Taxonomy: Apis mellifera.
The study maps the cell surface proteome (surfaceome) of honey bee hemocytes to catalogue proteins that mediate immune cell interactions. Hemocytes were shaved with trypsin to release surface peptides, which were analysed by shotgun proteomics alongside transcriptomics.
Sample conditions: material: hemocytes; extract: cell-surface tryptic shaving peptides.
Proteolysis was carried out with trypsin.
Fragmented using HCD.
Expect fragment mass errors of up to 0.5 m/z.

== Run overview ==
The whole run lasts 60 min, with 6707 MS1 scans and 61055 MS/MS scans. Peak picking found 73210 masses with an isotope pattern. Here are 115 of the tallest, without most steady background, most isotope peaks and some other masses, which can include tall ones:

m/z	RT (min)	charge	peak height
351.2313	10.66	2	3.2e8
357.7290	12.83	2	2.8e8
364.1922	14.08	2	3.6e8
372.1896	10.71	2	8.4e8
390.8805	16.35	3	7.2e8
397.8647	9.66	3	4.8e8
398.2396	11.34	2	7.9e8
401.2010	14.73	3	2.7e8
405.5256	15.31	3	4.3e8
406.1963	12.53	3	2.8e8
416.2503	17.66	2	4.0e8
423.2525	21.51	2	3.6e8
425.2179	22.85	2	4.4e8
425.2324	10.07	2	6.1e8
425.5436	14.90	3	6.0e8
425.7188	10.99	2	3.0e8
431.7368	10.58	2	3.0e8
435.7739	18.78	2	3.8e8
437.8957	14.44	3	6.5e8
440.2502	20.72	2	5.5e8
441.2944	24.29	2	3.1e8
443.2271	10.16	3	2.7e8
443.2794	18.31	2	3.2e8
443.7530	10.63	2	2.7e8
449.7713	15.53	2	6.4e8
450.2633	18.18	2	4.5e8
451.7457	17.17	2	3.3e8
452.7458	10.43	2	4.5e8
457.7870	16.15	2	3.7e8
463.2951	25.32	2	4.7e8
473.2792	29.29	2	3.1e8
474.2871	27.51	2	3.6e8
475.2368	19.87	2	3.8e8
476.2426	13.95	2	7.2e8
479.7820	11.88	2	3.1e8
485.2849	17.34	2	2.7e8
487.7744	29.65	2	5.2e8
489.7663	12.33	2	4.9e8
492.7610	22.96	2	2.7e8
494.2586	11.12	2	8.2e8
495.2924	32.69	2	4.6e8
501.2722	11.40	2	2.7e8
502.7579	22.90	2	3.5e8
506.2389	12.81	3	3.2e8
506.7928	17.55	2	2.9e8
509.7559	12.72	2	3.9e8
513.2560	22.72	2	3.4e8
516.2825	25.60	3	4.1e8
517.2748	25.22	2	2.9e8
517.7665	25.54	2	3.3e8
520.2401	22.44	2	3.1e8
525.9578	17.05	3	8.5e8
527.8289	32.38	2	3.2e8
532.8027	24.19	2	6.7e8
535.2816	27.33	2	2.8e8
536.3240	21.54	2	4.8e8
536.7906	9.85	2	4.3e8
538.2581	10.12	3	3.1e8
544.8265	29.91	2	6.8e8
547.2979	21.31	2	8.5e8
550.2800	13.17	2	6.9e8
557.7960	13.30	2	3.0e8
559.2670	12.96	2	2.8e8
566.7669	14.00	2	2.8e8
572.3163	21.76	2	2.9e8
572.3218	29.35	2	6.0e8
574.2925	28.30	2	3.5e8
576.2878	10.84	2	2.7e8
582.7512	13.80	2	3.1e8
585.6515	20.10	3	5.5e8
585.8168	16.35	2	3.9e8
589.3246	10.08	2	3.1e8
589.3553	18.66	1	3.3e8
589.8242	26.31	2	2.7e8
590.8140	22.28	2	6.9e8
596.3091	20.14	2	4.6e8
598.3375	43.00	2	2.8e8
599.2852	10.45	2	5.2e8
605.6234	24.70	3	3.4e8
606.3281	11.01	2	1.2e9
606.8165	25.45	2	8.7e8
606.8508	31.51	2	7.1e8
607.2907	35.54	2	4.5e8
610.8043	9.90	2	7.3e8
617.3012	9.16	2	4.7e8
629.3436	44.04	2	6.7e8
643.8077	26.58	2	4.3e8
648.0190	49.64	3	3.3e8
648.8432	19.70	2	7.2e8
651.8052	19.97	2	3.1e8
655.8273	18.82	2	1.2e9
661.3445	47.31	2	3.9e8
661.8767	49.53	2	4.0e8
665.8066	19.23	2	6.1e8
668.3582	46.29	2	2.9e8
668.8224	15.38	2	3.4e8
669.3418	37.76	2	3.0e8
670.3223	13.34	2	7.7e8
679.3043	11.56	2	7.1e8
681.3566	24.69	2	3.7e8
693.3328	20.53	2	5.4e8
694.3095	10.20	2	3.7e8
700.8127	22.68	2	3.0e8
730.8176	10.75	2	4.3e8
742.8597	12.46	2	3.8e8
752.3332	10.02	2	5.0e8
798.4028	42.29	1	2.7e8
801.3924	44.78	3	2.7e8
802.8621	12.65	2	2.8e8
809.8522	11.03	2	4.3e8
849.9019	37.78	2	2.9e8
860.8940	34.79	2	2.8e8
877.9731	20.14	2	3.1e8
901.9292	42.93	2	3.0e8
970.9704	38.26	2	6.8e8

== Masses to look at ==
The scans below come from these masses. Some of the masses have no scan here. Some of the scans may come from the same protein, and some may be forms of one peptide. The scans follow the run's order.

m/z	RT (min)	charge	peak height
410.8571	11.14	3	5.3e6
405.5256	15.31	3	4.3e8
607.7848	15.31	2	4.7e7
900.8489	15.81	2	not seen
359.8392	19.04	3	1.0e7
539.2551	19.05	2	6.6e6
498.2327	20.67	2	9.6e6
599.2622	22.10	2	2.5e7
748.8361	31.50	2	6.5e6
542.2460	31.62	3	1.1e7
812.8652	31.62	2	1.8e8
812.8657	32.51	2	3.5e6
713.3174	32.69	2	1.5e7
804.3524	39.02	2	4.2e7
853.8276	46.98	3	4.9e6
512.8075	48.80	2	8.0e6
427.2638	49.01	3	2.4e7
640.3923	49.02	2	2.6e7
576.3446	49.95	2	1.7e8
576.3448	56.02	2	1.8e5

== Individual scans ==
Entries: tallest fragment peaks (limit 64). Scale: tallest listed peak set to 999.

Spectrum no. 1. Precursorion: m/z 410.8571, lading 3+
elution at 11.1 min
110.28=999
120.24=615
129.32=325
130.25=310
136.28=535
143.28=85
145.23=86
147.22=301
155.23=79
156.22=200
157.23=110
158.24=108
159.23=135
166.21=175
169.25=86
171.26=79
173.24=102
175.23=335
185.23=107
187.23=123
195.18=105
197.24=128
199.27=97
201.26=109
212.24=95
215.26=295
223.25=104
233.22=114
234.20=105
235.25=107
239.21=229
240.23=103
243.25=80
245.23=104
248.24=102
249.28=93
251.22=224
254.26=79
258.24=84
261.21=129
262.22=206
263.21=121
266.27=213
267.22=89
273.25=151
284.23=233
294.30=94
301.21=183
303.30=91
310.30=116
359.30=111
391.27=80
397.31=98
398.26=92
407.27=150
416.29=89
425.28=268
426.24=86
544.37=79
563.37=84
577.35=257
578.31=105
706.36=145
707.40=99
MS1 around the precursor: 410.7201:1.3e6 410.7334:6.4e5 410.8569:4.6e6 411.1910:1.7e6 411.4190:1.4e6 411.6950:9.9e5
Putative IDs:
1. HTADM(+15.99)DFLHK [0.99]
Assignments: y1 (147.22), y2 (284.23), y3 (397.31), y4 (544.37), b2 (239.21), b3 (310.30), b4 (425.28), y1-H2O (129.32), y2-H2O (266.27), b4-H2O (407.27), H immonium (110.28), F immonium (120.24), b4 isotope (426.24)

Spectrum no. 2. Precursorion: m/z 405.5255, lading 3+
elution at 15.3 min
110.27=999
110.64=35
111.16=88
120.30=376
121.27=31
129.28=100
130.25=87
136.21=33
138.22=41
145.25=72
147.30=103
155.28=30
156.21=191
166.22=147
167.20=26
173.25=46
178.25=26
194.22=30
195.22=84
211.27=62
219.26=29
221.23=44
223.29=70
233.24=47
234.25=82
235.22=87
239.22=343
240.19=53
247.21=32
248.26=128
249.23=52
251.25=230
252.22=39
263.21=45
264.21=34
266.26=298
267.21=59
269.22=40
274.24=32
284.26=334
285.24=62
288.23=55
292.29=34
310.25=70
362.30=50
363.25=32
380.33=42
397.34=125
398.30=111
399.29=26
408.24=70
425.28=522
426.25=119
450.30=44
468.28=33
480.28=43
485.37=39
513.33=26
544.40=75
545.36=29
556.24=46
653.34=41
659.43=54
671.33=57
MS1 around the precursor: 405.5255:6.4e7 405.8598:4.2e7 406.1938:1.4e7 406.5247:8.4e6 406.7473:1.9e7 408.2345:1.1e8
Relative to scan 1, the neutral mass is about 15.99 Da lighter. Shared peaks include that scan's b2, b3, b4, y1, y2, y3 and y4.
Putative IDs:
1. HTADMDFLHK [0.99]
Assignments: y1 (147.30), y2 (284.26), y3 (397.34), y4 (544.40), y5 (659.43), b2 (239.22), b3 (310.25), b4 (425.28), b5 (556.24), b6 (671.33), y1-H2O (129.28), y2-H2O (266.26), y3-NH3 (380.33), b2-H2O (221.23), b6-H2O (653.34), H immonium (110.27), b4 isotope (426.25), y4 isotope (545.36)

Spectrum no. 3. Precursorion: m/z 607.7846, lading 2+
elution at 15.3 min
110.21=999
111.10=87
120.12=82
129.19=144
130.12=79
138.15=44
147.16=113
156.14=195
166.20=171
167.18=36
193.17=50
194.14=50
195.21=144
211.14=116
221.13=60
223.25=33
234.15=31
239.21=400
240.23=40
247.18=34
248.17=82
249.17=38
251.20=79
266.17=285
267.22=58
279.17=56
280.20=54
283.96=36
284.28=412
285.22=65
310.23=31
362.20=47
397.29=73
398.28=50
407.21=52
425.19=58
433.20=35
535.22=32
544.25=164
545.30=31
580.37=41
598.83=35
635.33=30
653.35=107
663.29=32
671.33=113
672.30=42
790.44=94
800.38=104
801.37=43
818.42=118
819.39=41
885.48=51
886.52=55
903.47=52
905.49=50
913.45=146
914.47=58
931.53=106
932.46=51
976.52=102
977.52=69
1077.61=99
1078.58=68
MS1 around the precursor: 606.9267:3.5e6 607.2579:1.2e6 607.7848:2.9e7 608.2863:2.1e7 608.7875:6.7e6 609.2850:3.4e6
Same neutral mass as scan 2, in a different charge state and at about the same time. Recurring here: scan 2's b2, b3, b4, b6, y1, y2 and y4.
Putative IDs:
1. HTADMDFLHK [0.99]
Assignments: y1 (147.16), y2 (284.28), y4 (544.25), y6 (790.44), y7 (905.49), y8 (976.52), y9 (1077.61), b2 (239.21), b3 (310.23), b4 (425.19), b6 (671.33), b7 (818.42), b8 (931.53), y1-H2O (129.19), y2-H2O (266.17), b2-H2O (221.13), b4-H2O (407.21), b6-H2O (653.35), b7-H2O (800.38), b8-H2O (913.45), a2 (211.14), a8 (903.47), p-H2O 2+ (598.83), F immonium (120.12), y4 isotope (545.30), b6 isotope (672.30), b7-H2O isotope (801.37), b7 isotope (819.39), b8-H2O isotope (914.47), b8 isotope (932.46), y8 isotope (977.52), y9 isotope (1078.58)

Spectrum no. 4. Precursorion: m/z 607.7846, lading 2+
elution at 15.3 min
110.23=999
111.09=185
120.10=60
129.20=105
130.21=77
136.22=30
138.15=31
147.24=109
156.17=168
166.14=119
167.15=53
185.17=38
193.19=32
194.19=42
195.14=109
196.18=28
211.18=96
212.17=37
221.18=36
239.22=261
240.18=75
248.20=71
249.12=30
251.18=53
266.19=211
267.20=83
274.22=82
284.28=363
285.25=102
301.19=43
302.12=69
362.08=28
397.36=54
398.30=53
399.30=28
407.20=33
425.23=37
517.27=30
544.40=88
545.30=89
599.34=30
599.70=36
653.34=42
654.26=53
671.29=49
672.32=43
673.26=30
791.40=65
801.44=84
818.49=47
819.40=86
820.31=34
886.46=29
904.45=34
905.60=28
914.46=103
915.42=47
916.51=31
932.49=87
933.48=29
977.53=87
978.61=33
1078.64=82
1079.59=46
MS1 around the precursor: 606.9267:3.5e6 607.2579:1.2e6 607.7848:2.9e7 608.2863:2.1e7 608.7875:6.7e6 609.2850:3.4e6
The same precursor as scan 3 and at about the same time. The peaks in common include scan 3's b2, b4, b6, b7, y1, y2 and y4.
Putative IDs:
1. HTADMDFLHK [0.99]
Assignments: y1 (147.24), y2 (284.28), y4 (544.40), b2 (239.22), b4 (425.23), b6 (671.29), b7 (818.49), y1-H2O (129.20), y2-H2O (266.19), b2-H2O (221.18), b4-H2O (407.20), b6-H2O (653.34), a2 (211.18), F immonium (120.10)

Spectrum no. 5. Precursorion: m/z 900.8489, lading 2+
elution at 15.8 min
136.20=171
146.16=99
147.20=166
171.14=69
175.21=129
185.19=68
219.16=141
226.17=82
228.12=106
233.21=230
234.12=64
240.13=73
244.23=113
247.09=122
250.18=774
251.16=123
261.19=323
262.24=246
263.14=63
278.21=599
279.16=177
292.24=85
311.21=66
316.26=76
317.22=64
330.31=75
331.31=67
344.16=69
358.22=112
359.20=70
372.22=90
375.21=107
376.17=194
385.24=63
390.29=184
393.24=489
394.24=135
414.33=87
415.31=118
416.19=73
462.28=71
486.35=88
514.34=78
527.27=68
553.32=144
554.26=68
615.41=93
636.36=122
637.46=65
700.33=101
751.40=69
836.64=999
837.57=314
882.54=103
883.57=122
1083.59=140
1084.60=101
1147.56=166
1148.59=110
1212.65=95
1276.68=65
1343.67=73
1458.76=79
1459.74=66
Putative IDs:
1. NYDMESNMDM(+15.99)YKDK at M+1 [0.90]
2. NYDMESNM(+15.99)DMYKDK at M+1 [0.10]
Localization is not certain.
Assignments (top candidate): y1 (147.20), y2 (262.24), y3 (390.29), y4 (553.32), y5 (700.33), y9 (1147.56), y10 (1276.68), b2 (278.21), b3 (393.24), y2-H2O (244.23), y3-H2O (372.22), b2-NH3 (261.19), b3-H2O (375.21), b3-NH3 (376.17), b5-NH3 (636.36), a2 (250.18), Y immonium (136.20), b3 isotope (394.24), y4 isotope (554.26), b5-NH3 isotope (637.46), y9 isotope (1148.59)

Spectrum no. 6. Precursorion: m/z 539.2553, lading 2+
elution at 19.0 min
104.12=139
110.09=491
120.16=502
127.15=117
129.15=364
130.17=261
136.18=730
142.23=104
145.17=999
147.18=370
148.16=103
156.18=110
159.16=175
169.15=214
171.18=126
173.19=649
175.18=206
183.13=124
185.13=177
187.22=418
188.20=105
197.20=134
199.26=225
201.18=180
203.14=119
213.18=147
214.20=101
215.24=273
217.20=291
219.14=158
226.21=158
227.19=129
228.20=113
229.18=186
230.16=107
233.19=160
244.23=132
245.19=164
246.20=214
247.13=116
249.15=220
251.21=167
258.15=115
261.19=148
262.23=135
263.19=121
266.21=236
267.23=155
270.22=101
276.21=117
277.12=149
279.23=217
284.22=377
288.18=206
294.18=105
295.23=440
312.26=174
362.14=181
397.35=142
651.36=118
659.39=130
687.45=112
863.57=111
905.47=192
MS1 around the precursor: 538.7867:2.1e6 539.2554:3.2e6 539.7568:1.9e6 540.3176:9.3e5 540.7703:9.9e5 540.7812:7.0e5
Compared with scan 3, the neutral mass is about 137.06 Da lighter. Recurring here: that scan's y1, y2 and y7. Shifted by that mass: that scan's b3 to 173.19 (b2 here), b4 to 288.18 (b3 here).
Putative IDs:
1. TADMDFLHK [0.99]
Assignments: y1 (147.18), y2 (284.22), y3 (397.35), y5 (659.39), y7 (905.47), b2 (173.19), b3 (288.18), y1-H2O (129.15), y2-H2O (266.21), b3-H2O (270.22), a2 (145.17), M immonium (104.12), H immonium (110.09), F immonium (120.16)

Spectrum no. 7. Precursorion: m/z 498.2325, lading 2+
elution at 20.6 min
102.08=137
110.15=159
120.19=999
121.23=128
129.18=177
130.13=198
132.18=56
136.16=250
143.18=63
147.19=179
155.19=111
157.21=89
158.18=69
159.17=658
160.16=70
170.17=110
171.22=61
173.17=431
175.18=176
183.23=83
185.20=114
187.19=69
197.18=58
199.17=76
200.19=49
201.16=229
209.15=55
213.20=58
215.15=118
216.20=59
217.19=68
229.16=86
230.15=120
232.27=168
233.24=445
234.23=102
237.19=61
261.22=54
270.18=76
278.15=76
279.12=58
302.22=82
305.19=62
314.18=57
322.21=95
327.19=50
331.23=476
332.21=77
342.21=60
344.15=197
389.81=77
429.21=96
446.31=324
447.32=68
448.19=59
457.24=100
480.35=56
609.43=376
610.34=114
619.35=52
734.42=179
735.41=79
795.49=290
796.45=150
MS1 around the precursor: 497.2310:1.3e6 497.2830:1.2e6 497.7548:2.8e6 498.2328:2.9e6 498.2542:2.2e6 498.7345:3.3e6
Putative IDs:
1. AEWYDVGR [0.99]
Assignments: y1 (175.18), y2 (232.27), y3 (331.23), y4 (446.31), y5 (609.43), y5 2+ (305.19), y6 (795.49), b2 (201.16), y1-H2O (157.21), y2-NH3 (215.15), y3-NH3 (314.18), b2-H2O (183.23), a2 (173.17), Y immonium (136.16), W immonium (159.17), y4 isotope (447.32), y5 isotope (610.34), y6 isotope (796.45)

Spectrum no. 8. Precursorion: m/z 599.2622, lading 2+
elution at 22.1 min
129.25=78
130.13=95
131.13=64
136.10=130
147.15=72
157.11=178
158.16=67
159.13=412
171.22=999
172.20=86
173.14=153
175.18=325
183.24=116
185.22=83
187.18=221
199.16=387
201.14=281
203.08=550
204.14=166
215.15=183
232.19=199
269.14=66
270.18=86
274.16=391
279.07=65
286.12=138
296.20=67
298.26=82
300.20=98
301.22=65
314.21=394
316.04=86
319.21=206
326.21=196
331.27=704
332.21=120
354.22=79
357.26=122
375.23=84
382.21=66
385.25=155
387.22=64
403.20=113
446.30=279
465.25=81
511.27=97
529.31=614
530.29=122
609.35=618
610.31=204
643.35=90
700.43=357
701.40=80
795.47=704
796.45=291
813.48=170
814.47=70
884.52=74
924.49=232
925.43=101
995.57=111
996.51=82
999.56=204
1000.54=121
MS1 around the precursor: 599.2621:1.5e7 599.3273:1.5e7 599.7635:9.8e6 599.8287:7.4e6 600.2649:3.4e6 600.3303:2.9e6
Against scan 7, the neutral mass is about 202.06 Da heavier. The peaks in common include scan 7's y1, y2, y3, y4, y5 and y6. Moved by the same mass: scan 7's b2 to 403.20 (b4 here).
Putative IDs:
1. SDAEWYDVGR [0.99]
Assignments: y1 (175.18), y2 (232.19), y3 (331.27), y4 (446.30), y5 (609.35), y6 (795.47), y7 (924.49), y8 (995.57), b2 (203.08), b3 (274.16), b4 (403.20), y2-NH3 (215.15), y3-NH3 (314.21), y5-H2O 2+ (296.20), b4-H2O (385.25), a4 (375.23), Y immonium (136.10), W immonium (159.13), y5 isotope (610.31), y6 isotope (796.45), y7 isotope (925.43), y8 isotope (996.51)

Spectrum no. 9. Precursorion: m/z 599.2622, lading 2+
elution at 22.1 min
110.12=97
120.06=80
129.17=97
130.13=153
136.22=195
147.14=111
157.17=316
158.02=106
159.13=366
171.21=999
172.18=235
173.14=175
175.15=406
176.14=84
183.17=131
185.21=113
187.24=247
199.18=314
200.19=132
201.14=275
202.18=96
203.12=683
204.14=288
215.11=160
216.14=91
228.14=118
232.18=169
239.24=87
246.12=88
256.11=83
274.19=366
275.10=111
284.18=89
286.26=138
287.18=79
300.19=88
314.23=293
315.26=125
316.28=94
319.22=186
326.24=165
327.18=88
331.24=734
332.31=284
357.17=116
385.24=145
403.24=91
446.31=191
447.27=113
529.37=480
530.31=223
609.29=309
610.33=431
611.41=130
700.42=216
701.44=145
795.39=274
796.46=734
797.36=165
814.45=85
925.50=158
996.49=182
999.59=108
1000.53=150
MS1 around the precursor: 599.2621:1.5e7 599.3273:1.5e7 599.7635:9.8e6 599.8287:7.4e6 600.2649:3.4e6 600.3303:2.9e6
The same precursor as scan 8 and at about the same time. Recurring here: that scan's b3, b4, y1, y2, y3, y4, y5 and y6.
Putative IDs:
1. SDAEWYDVGR [0.99]
Assignments: y1 (175.15), y2 (232.18), y3 (331.24), y4 (446.31), y5 (609.29), y6 (795.39), b2 (203.12), b3 (274.19), b4 (403.24), y1-H2O (157.17), y2-NH3 (215.11), y3-NH3 (314.23), b3-H2O (256.11), b4-H2O (385.24), a3 (246.12), Y immonium (136.22), W immonium (159.13)

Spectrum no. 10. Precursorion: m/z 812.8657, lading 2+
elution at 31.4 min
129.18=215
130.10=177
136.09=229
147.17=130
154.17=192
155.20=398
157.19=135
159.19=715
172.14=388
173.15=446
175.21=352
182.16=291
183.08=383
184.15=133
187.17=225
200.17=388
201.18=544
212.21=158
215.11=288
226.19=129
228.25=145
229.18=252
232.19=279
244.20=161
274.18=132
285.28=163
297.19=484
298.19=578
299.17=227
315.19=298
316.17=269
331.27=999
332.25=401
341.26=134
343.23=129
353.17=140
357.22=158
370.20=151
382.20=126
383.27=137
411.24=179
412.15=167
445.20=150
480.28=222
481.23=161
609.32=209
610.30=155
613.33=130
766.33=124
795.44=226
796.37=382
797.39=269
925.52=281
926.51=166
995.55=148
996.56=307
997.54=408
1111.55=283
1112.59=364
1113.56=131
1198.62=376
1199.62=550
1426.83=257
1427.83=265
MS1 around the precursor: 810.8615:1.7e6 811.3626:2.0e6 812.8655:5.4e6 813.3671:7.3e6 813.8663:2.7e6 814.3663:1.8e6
Compared with scan 8, this peptide measures about 427.21 Da heavier. Shared peaks include that scan's y1, y2, y3, y5, y6 and y8.
Putative IDs:
1. QADLSDAEWYDVGR [0.99]
Assignments: y1 (175.21), y2 (232.19), y3 (331.27), y5 (609.32), y6 (795.44), y8 (995.55), b2 (200.17), b3 (315.19), y1-H2O (157.19), b2-H2O (182.16), b2-NH3 (183.08), b3-H2O (297.19), b3-NH3 (298.19), b4-NH3 (411.24), b6-NH3 (613.33), a2 (172.14), Y immonium (136.09), W immonium (159.19)

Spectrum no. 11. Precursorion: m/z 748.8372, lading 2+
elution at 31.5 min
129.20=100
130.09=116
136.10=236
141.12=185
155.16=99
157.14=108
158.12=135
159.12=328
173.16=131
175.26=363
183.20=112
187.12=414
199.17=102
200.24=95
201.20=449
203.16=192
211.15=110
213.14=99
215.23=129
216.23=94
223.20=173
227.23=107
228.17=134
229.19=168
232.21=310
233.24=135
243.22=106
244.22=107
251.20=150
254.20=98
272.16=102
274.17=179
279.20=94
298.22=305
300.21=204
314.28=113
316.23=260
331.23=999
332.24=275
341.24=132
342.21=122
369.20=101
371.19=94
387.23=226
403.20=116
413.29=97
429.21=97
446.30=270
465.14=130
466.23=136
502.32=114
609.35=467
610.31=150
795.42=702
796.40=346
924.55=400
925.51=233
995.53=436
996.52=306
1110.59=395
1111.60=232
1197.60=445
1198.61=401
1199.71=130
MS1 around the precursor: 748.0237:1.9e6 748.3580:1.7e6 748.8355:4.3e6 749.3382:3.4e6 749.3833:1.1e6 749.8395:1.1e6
Against scan 10, this peptide measures about 128.06 Da lighter. Recurring here: scan 10's y1, y2, y3, y5, y6 and y8. Shifted by that mass: that scan's b3 to 187.12 (b2 here).
Putative IDs:
1. ADLSDAEWYDVGR [0.99]
Assignments: y1 (175.26), y2 (232.21), y3 (331.23), y4 (446.30), y5 (609.35), y6 (795.42), y7 (924.55), y8 (995.53), y9 (1110.59), y10 (1197.60), b2 (187.12), b3 (300.21), b4 (387.23), b5 (502.32), y1-H2O (157.14), y1-NH3 (158.12), y3-NH3 (314.28), b4-H2O (369.20), a3 (272.16), Y immonium (136.10), y5 isotope (610.31), y6 isotope (796.40), y7 isotope (925.51), y8 isotope (996.52), y9 isotope (1111.60), y10 isotope (1198.61)

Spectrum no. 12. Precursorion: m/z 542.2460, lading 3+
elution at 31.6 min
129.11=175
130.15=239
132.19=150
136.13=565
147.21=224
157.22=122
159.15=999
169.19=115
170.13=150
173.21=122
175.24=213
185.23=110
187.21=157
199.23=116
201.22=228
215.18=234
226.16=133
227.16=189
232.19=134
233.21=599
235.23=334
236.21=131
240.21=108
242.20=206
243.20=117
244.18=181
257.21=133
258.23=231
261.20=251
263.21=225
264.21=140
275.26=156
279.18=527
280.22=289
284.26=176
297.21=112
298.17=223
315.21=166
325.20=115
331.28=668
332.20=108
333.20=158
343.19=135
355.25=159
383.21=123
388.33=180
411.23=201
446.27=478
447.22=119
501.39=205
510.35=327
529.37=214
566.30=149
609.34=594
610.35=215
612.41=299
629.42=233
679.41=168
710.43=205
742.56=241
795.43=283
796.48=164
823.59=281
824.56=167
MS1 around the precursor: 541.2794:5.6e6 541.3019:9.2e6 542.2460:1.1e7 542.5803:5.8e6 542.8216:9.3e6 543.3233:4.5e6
The same neutral mass as scan 10, in a different charge state and at about the same time. Recurring here: scan 10's b3, y1, y2, y3, y5 and y6.
Putative IDs:
1. QADLSDAEWYDVGR [0.98]
Assignments: y1 (175.24), y2 (232.19), y3 (331.28), y4 (446.27), y5 (609.34), y6 (795.43), b3 (315.21), b3-NH3 (298.17), b4-NH3 (411.23), Y immonium (136.13), W immonium (159.15), y4 isotope (447.22), y5 isotope (610.35), y6 isotope (796.48)

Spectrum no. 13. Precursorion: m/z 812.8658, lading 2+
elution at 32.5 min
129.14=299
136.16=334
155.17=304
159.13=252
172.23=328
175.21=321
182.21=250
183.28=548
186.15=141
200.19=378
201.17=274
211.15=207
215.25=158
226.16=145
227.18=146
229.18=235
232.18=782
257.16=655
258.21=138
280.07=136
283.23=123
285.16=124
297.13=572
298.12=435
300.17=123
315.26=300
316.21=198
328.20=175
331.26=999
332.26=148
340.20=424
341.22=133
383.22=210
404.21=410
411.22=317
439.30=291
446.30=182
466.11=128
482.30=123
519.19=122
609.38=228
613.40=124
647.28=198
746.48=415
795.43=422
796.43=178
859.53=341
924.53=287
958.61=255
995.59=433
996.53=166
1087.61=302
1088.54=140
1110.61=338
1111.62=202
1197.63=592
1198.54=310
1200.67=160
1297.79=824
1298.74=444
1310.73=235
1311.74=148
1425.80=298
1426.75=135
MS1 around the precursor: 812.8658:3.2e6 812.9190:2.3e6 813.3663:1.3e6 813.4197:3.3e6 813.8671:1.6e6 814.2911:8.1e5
The same precursor as scan 10. The peaks in common include that scan's b2, b3, y1, y2, y3, y5, y6 and y8.
Putative IDs:
1. QADLSDAEWYDVGR [0.99]
Assignments: y1 (175.21), y2 (232.18), y3 (331.26), y4 (446.30), y5 (609.38), y6 (795.43), y7 (924.53), y8 (995.59), y9 (1110.61), y10 (1197.63), y11 (1310.73), y12 (1425.80), b2 (200.19), b3 (315.26), y2-NH3 (215.25), b2-H2O (182.21), b3-H2O (297.13), b4-NH3 (411.22), b6-NH3 (613.40), a2 (172.23), Y immonium (136.16), W immonium (159.13), y6 isotope (796.43), y8 isotope (996.53), y9 isotope (1111.62), y10 isotope (1198.54), y11 isotope (1311.74), y12 isotope (1426.75)

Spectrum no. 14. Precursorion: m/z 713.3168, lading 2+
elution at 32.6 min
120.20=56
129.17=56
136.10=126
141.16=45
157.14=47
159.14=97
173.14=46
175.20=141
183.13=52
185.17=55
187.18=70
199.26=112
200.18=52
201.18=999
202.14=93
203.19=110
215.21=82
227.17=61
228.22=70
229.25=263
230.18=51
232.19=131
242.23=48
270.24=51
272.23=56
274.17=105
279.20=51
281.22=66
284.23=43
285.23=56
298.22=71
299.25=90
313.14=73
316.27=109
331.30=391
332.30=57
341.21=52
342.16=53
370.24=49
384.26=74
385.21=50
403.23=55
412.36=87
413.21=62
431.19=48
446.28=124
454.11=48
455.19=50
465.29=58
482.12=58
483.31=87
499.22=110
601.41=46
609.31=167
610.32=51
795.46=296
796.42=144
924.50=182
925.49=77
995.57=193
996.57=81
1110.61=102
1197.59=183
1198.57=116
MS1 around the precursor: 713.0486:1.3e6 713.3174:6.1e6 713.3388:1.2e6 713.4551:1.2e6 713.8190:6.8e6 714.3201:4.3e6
Compared with scan 11, this peptide measures about 71.04 Da lighter. Shared peaks include that scan's y3, y4, y5, y6, y7, y8, y9 and y10. Moved by the same mass: that scan's b3 to 229.25 (b2 here), b4 to 316.27 (b3 here), b5 to 431.19 (b4 here).
Putative IDs:
1. DLSDAEWYDVGR [0.99]
Assignments: y1 (175.20), y2 (232.19), y3 (331.30), y4 (446.28), y5 (609.31), y6 (795.46), y7 (924.50), y8 (995.57), y9 (1110.61), y10 (1197.59), b2 (229.25), b3 (316.27), b4 (431.19), y1-H2O (157.14), y2-NH3 (215.21), b3-H2O (298.22), a2 (201.18), a4 (403.23), Y immonium (136.10), W immonium (159.14), y5 isotope (610.32), y6 isotope (796.42), y7 isotope (925.49), y8 isotope (996.57), y10 isotope (1198.57)

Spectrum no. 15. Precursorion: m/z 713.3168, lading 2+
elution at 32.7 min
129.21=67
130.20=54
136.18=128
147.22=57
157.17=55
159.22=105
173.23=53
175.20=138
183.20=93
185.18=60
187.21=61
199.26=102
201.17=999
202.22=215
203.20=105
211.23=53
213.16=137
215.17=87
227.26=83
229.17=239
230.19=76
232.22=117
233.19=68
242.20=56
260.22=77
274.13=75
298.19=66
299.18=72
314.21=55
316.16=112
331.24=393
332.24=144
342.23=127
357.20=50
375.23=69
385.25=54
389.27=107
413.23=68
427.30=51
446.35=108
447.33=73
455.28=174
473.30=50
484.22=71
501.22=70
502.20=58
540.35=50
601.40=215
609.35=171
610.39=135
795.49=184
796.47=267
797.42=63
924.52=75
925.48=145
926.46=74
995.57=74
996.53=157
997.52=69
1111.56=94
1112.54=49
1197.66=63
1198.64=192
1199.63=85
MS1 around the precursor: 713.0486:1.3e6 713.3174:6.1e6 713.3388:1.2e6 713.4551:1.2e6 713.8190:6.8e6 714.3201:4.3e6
Same precursor as scan 14 and at about the same time. Shared peaks include scan 14's y2, y3, y4, y5, y6, y7, y8 and y10.
Putative IDs:
1. DLSDAEWYDVGR [0.99]
Assignments: y1 (175.20), y2 (232.22), y3 (331.24), y4 (446.35), y5 (609.35), y6 (795.49), y7 (924.52), y8 (995.57), y10 (1197.66), b2 (229.17), b3 (316.16), y1-H2O (157.17), y2-NH3 (215.17), y3-NH3 (314.21), y6-H2O 2+ (389.27), b2-H2O (211.23), b3-H2O (298.19), b3-NH3 (299.18), b4-H2O (413.23), b5-H2O (484.22), a2 (201.17), Y immonium (136.18), W immonium (159.22)

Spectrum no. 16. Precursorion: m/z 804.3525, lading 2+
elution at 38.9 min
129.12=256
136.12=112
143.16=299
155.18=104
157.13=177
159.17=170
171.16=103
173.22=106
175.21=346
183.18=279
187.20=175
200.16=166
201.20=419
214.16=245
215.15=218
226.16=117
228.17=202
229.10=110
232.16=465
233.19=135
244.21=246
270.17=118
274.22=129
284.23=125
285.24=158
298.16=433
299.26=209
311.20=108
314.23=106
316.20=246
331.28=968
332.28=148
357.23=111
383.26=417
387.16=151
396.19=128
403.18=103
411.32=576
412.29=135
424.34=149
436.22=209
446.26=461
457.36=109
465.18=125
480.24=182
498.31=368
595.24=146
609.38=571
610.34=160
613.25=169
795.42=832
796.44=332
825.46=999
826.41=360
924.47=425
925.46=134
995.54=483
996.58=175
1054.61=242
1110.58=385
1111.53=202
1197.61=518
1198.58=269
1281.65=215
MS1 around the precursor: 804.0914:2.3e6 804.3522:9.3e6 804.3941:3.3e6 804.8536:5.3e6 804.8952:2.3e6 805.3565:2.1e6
Compared with scan 12, the neutral mass is about 17.03 Da lighter. Shared peaks include that scan's y1, y2, y3, y4 and y5. Shifted by that mass: that scan's b3 to 298.16.
Putative IDs:
1. (-17.03)-QADLSDAEWYDVGR [0.99]
Assignments: y1 (175.21), y2 (232.16), y3 (331.28), y4 (446.26), y5 (609.38), y7 (924.47), y8 (995.54), y9 (1110.58), y10 (1197.61), b2 (183.18), b3 (298.16), b4 (411.32), b5 (498.31), b6 (613.25), y1-H2O (157.13), y2-H2O (214.16), y3-NH3 (314.23), b5-H2O (480.24), b6-H2O (595.24), a2 (155.18), a3 (270.17), a4 (383.26), Y immonium (136.12), W immonium (159.17), b4 isotope (412.29), y5 isotope (610.34), y7 isotope (925.46), y8 isotope (996.58), y9 isotope (1111.53), y10 isotope (1198.58)

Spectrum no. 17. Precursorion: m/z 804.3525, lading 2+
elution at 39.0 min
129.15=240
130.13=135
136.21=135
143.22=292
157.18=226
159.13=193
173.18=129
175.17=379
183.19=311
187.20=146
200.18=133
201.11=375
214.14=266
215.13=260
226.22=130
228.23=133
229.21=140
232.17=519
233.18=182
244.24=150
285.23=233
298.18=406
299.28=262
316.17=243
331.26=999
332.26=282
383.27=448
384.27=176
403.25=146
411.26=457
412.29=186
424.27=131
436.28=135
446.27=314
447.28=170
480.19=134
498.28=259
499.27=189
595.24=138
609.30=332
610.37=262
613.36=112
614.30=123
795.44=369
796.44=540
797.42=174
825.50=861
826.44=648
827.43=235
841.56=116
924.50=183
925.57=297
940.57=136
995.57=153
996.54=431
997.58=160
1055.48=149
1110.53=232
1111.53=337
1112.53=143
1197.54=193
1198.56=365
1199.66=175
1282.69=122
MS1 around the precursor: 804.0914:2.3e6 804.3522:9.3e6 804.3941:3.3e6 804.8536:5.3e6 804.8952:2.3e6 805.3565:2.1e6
The same precursor as scan 16 and at about the same time. Shared peaks include that scan's y2, y3, y4, y5, y7, y8, y9 and y10.
Putative IDs:
1. (-17.03)-QADLSDAEWYDVGR [0.99]
Assignments: y1 (175.17), y2 (232.17), y3 (331.26), y4 (446.27), y5 (609.30), y7 (924.50), y8 (995.57), y9 (1110.53), y10 (1197.54), b2 (183.19), b3 (298.18), b4 (411.26), b5 (498.28), b6 (613.36), y1-H2O (157.18), y2-H2O (214.14), b5-H2O (480.19), b6-H2O (595.24), a4 (383.27), Y immonium (136.21), W immonium (159.13)

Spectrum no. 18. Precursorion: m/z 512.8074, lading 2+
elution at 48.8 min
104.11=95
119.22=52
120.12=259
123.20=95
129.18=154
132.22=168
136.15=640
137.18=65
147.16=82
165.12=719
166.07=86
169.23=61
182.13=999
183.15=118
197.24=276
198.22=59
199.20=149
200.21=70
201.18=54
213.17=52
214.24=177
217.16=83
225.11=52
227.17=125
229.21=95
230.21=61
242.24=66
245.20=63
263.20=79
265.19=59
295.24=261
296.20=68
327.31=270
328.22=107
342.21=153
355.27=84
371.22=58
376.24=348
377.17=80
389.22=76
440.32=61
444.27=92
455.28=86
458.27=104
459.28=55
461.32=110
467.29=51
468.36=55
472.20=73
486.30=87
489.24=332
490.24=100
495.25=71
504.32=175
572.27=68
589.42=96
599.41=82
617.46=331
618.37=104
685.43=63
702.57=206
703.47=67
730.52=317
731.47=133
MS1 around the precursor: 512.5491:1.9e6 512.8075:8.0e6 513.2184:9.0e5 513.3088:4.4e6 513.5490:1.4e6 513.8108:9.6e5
Putative IDs:
1. KIFDLLLY [0.99]
Assignments: y1 (182.13), y2 (295.24), b2 (242.24), b3 (389.22), b5 (617.46), b6 (730.52), y1-NH3 (165.12), b3-H2O (371.22), b4-H2O (486.30), b5-H2O (599.41), a2 (214.24), a5 (589.42), F immonium (120.12), Y immonium (136.15), b6 isotope (731.47)

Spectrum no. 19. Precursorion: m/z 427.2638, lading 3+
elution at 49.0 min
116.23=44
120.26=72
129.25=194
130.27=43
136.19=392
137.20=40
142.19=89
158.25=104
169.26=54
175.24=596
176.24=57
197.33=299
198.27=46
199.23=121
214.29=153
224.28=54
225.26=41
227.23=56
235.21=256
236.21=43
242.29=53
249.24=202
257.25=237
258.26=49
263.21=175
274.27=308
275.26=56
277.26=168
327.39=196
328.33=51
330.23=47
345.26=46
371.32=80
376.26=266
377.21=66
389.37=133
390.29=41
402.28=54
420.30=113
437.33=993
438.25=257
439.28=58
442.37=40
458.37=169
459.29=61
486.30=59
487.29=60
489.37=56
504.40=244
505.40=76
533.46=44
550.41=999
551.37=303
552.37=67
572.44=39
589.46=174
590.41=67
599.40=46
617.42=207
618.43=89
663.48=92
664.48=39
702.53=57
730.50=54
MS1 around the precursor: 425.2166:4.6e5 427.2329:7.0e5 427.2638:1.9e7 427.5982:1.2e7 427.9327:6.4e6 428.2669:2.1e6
Compared with scan 18, the neutral mass is about 255.17 Da heavier. Shared peaks include that scan's b2, b3, b5 and b6. Moved by the same mass: that scan's y1 to 437.33 (y3 here), y2 to 550.41 (y4 here).
Putative IDs:
1. KIFDLLLYVR [0.99]
Assignments: y1 (175.24), y2 (274.27), y3 (437.33), y4 (550.41), y5 (663.48), b2 (242.29), b3 (389.37), b4 (504.40), b5 (617.42), b6 (730.50), y1-NH3 (158.25), y2-NH3 (257.25), y3-NH3 (420.30), b2-H2O (224.28), b3-H2O (371.32), b4-H2O (486.30), b4-NH3 (487.29), b5-H2O (599.40), a2 (214.29), F immonium (120.26), Y immonium (136.19), b3 isotope (390.29), y3 isotope (438.25), b4 isotope (505.40), y4 isotope (551.37), b5 isotope (618.43), y5 isotope (664.48)

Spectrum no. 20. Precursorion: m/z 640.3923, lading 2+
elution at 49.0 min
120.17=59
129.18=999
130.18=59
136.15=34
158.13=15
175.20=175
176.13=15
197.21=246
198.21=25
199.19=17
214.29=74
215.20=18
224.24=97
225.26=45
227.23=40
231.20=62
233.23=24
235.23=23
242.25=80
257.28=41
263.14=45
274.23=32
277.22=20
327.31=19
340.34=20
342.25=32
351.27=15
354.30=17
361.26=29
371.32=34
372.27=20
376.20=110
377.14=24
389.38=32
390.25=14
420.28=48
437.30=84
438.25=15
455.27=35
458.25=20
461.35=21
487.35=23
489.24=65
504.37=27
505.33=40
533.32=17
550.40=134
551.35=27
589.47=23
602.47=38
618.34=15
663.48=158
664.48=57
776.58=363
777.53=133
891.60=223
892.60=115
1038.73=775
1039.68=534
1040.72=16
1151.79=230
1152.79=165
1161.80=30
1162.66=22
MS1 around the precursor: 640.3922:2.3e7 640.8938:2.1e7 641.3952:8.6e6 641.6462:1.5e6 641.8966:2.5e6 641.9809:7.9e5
Same neutral mass as scan 19, in a different charge state and at about the same time. Shared peaks include that scan's b2, b3, b4, y1, y2, y3, y4 and y5.
Putative IDs:
1. KIFDLLLYVR [0.99]
Assignments: y1 (175.20), y2 (274.23), y3 (437.30), y4 (550.40), y5 (663.48), y6 (776.58), y7 (891.60), y8 (1038.73), y9 (1151.79), b2 (242.25), b3 (389.38), b4 (504.37), y2-NH3 (257.28), y3-NH3 (420.28), b2-H2O (224.24), b3-H2O (371.32), b4-NH3 (487.35), a2 (214.29), a3 (361.26), a5 (589.47), F immonium (120.17), Y immonium (136.15), y3 isotope (438.25), y4 isotope (551.35), y5 isotope (664.48), y6 isotope (777.53), y7 isotope (892.60), y8 isotope (1039.68), y9 isotope (1152.79)

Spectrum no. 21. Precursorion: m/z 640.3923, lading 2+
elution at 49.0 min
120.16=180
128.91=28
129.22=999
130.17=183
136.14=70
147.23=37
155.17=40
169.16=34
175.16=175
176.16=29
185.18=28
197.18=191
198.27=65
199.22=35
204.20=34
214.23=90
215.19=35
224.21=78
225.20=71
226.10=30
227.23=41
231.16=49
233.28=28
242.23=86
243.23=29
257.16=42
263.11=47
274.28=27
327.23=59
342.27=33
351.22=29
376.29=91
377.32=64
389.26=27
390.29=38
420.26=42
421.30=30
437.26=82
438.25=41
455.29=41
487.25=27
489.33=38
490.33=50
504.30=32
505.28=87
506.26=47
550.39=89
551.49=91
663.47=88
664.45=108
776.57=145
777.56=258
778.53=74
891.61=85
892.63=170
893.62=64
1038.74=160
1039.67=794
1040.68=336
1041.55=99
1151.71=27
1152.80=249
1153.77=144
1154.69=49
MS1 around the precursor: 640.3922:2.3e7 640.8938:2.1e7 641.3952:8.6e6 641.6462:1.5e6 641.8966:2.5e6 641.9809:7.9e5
The same precursor as scan 20 and at about the same time. Recurring here: scan 20's y2, y3, y4, y5, y6, y7, y8 and y9.
Putative IDs:
1. KIFDLLLYVR [0.99]
Assignments: y1 (175.16), y2 (274.28), y3 (437.26), y4 (550.39), y5 (663.47), y6 (776.57), y7 (891.61), y8 (1038.74), y9 (1151.71), b2 (242.23), b3 (389.26), b4 (504.30), y2-NH3 (257.16), y3-NH3 (420.26), b2-H2O (224.21), b4-NH3 (487.25), a2 (214.23), F immonium (120.16), Y immonium (136.14)

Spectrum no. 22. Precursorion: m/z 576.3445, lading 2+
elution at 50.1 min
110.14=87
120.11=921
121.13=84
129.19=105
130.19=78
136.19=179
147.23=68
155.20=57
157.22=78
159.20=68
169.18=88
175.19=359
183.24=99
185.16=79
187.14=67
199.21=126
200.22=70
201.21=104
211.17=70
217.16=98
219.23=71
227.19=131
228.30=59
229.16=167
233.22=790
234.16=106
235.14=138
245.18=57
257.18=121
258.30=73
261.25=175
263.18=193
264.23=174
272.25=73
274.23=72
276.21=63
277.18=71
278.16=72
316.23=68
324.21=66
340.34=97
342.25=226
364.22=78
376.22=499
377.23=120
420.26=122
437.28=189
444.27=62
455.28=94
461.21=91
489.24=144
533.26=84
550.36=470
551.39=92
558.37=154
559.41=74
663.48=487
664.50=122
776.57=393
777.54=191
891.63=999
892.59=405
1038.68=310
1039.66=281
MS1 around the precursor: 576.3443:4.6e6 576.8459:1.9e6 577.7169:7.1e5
Relative to scan 19, the neutral mass is about 128.10 Da lighter. Shared peaks include scan 19's y1, y2, y3, y4 and y5. Moved by the same mass: scan 19's b3 to 261.25 (b2 here), b4 to 376.22 (b3 here), b5 to 489.24 (b4 here).
Putative IDs:
1. IFDLLLYVR [0.99]
Assignments: y1 (175.19), y2 (274.23), y3 (437.28), y4 (550.36), y5 (663.48), y6 (776.57), y7 (891.63), y8 (1038.68), b2 (261.25), b3 (376.22), b4 (489.24), y1-H2O (157.22), y2-NH3 (257.18), y3-NH3 (420.26), a2 (233.22), F immonium (120.11), Y immonium (136.19), b3 isotope (377.23), y4 isotope (551.39), y5 isotope (664.50), y6 isotope (777.54), y7 isotope (892.59)

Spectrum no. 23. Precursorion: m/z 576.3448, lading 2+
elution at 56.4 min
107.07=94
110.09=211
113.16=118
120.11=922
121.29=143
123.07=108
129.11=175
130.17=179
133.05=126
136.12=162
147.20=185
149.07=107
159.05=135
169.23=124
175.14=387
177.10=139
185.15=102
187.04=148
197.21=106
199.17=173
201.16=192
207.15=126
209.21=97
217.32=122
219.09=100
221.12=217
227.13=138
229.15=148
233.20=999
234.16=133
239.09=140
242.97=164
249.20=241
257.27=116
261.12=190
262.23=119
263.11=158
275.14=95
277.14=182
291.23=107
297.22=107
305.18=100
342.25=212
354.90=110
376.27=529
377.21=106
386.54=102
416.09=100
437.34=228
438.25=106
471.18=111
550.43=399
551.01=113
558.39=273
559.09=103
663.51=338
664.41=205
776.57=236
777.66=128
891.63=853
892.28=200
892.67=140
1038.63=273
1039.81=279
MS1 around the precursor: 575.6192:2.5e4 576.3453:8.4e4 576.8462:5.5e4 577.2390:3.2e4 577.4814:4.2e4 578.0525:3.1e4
Same precursor as scan 22, but 6 min later. The peaks in common include that scan's b3, y1, y3, y4, y5, y6, y7 and y8.
Putative IDs:
1. IFDLLLYVR [0.99]
Assignments: y1 (175.14), y3 (437.34), y4 (550.43), y5 (663.51), y6 (776.57), y7 (891.63), y8 (1038.63), b2 (261.12), b3 (376.27), y2-NH3 (257.27), a2 (233.20), F immonium (120.11), Y immonium (136.12), b3 isotope (377.21), y6 isotope (777.66)

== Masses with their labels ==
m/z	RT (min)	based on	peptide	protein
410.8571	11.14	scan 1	HTADM(+15.99)DFLHK	Hex70c
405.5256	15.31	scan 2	HTADMDFLHK	Hex70c
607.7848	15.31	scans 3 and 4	HTADMDFLHK	Hex70c
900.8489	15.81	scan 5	NYDMESNMDM(+15.99)YKDK at M+1 (site uncertain)	Hex70c
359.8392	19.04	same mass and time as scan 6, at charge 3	TADMDFLHK	Hex70c
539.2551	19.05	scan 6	TADMDFLHK	Hex70c
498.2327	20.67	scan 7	AEWYDVGR	Hex70c
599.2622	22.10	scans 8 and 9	SDAEWYDVGR	Hex70c
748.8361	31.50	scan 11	ADLSDAEWYDVGR	Hex70c
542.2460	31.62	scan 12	QADLSDAEWYDVGR	Hex70c
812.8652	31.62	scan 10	QADLSDAEWYDVGR	Hex70c
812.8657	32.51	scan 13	QADLSDAEWYDVGR	Hex70c
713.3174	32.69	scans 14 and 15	DLSDAEWYDVGR	Hex70c
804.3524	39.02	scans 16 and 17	(-17.03)-QADLSDAEWYDVGR	Hex70c
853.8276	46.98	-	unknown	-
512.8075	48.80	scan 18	KIFDLLLY	Hex70c
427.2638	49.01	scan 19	KIFDLLLYVR	Hex70c
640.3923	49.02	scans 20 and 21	KIFDLLLYVR	Hex70c
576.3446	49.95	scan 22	IFDLLLYVR	Hex70c
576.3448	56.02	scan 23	IFDLLLYVR	Hex70c

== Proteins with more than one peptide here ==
- Scans 1, 2, 3, 4, 5, 6, 7, 8, 9, 10, 11, 12, 13, 14, 15, 16, 17, 18, 19, 20, 21, 22 and 23: 11 peptides of Hexamerin 70c (Hex70c, A0A8U1C2Y4). These scans cover residues 26-35 and 38-75 of its 686 residues.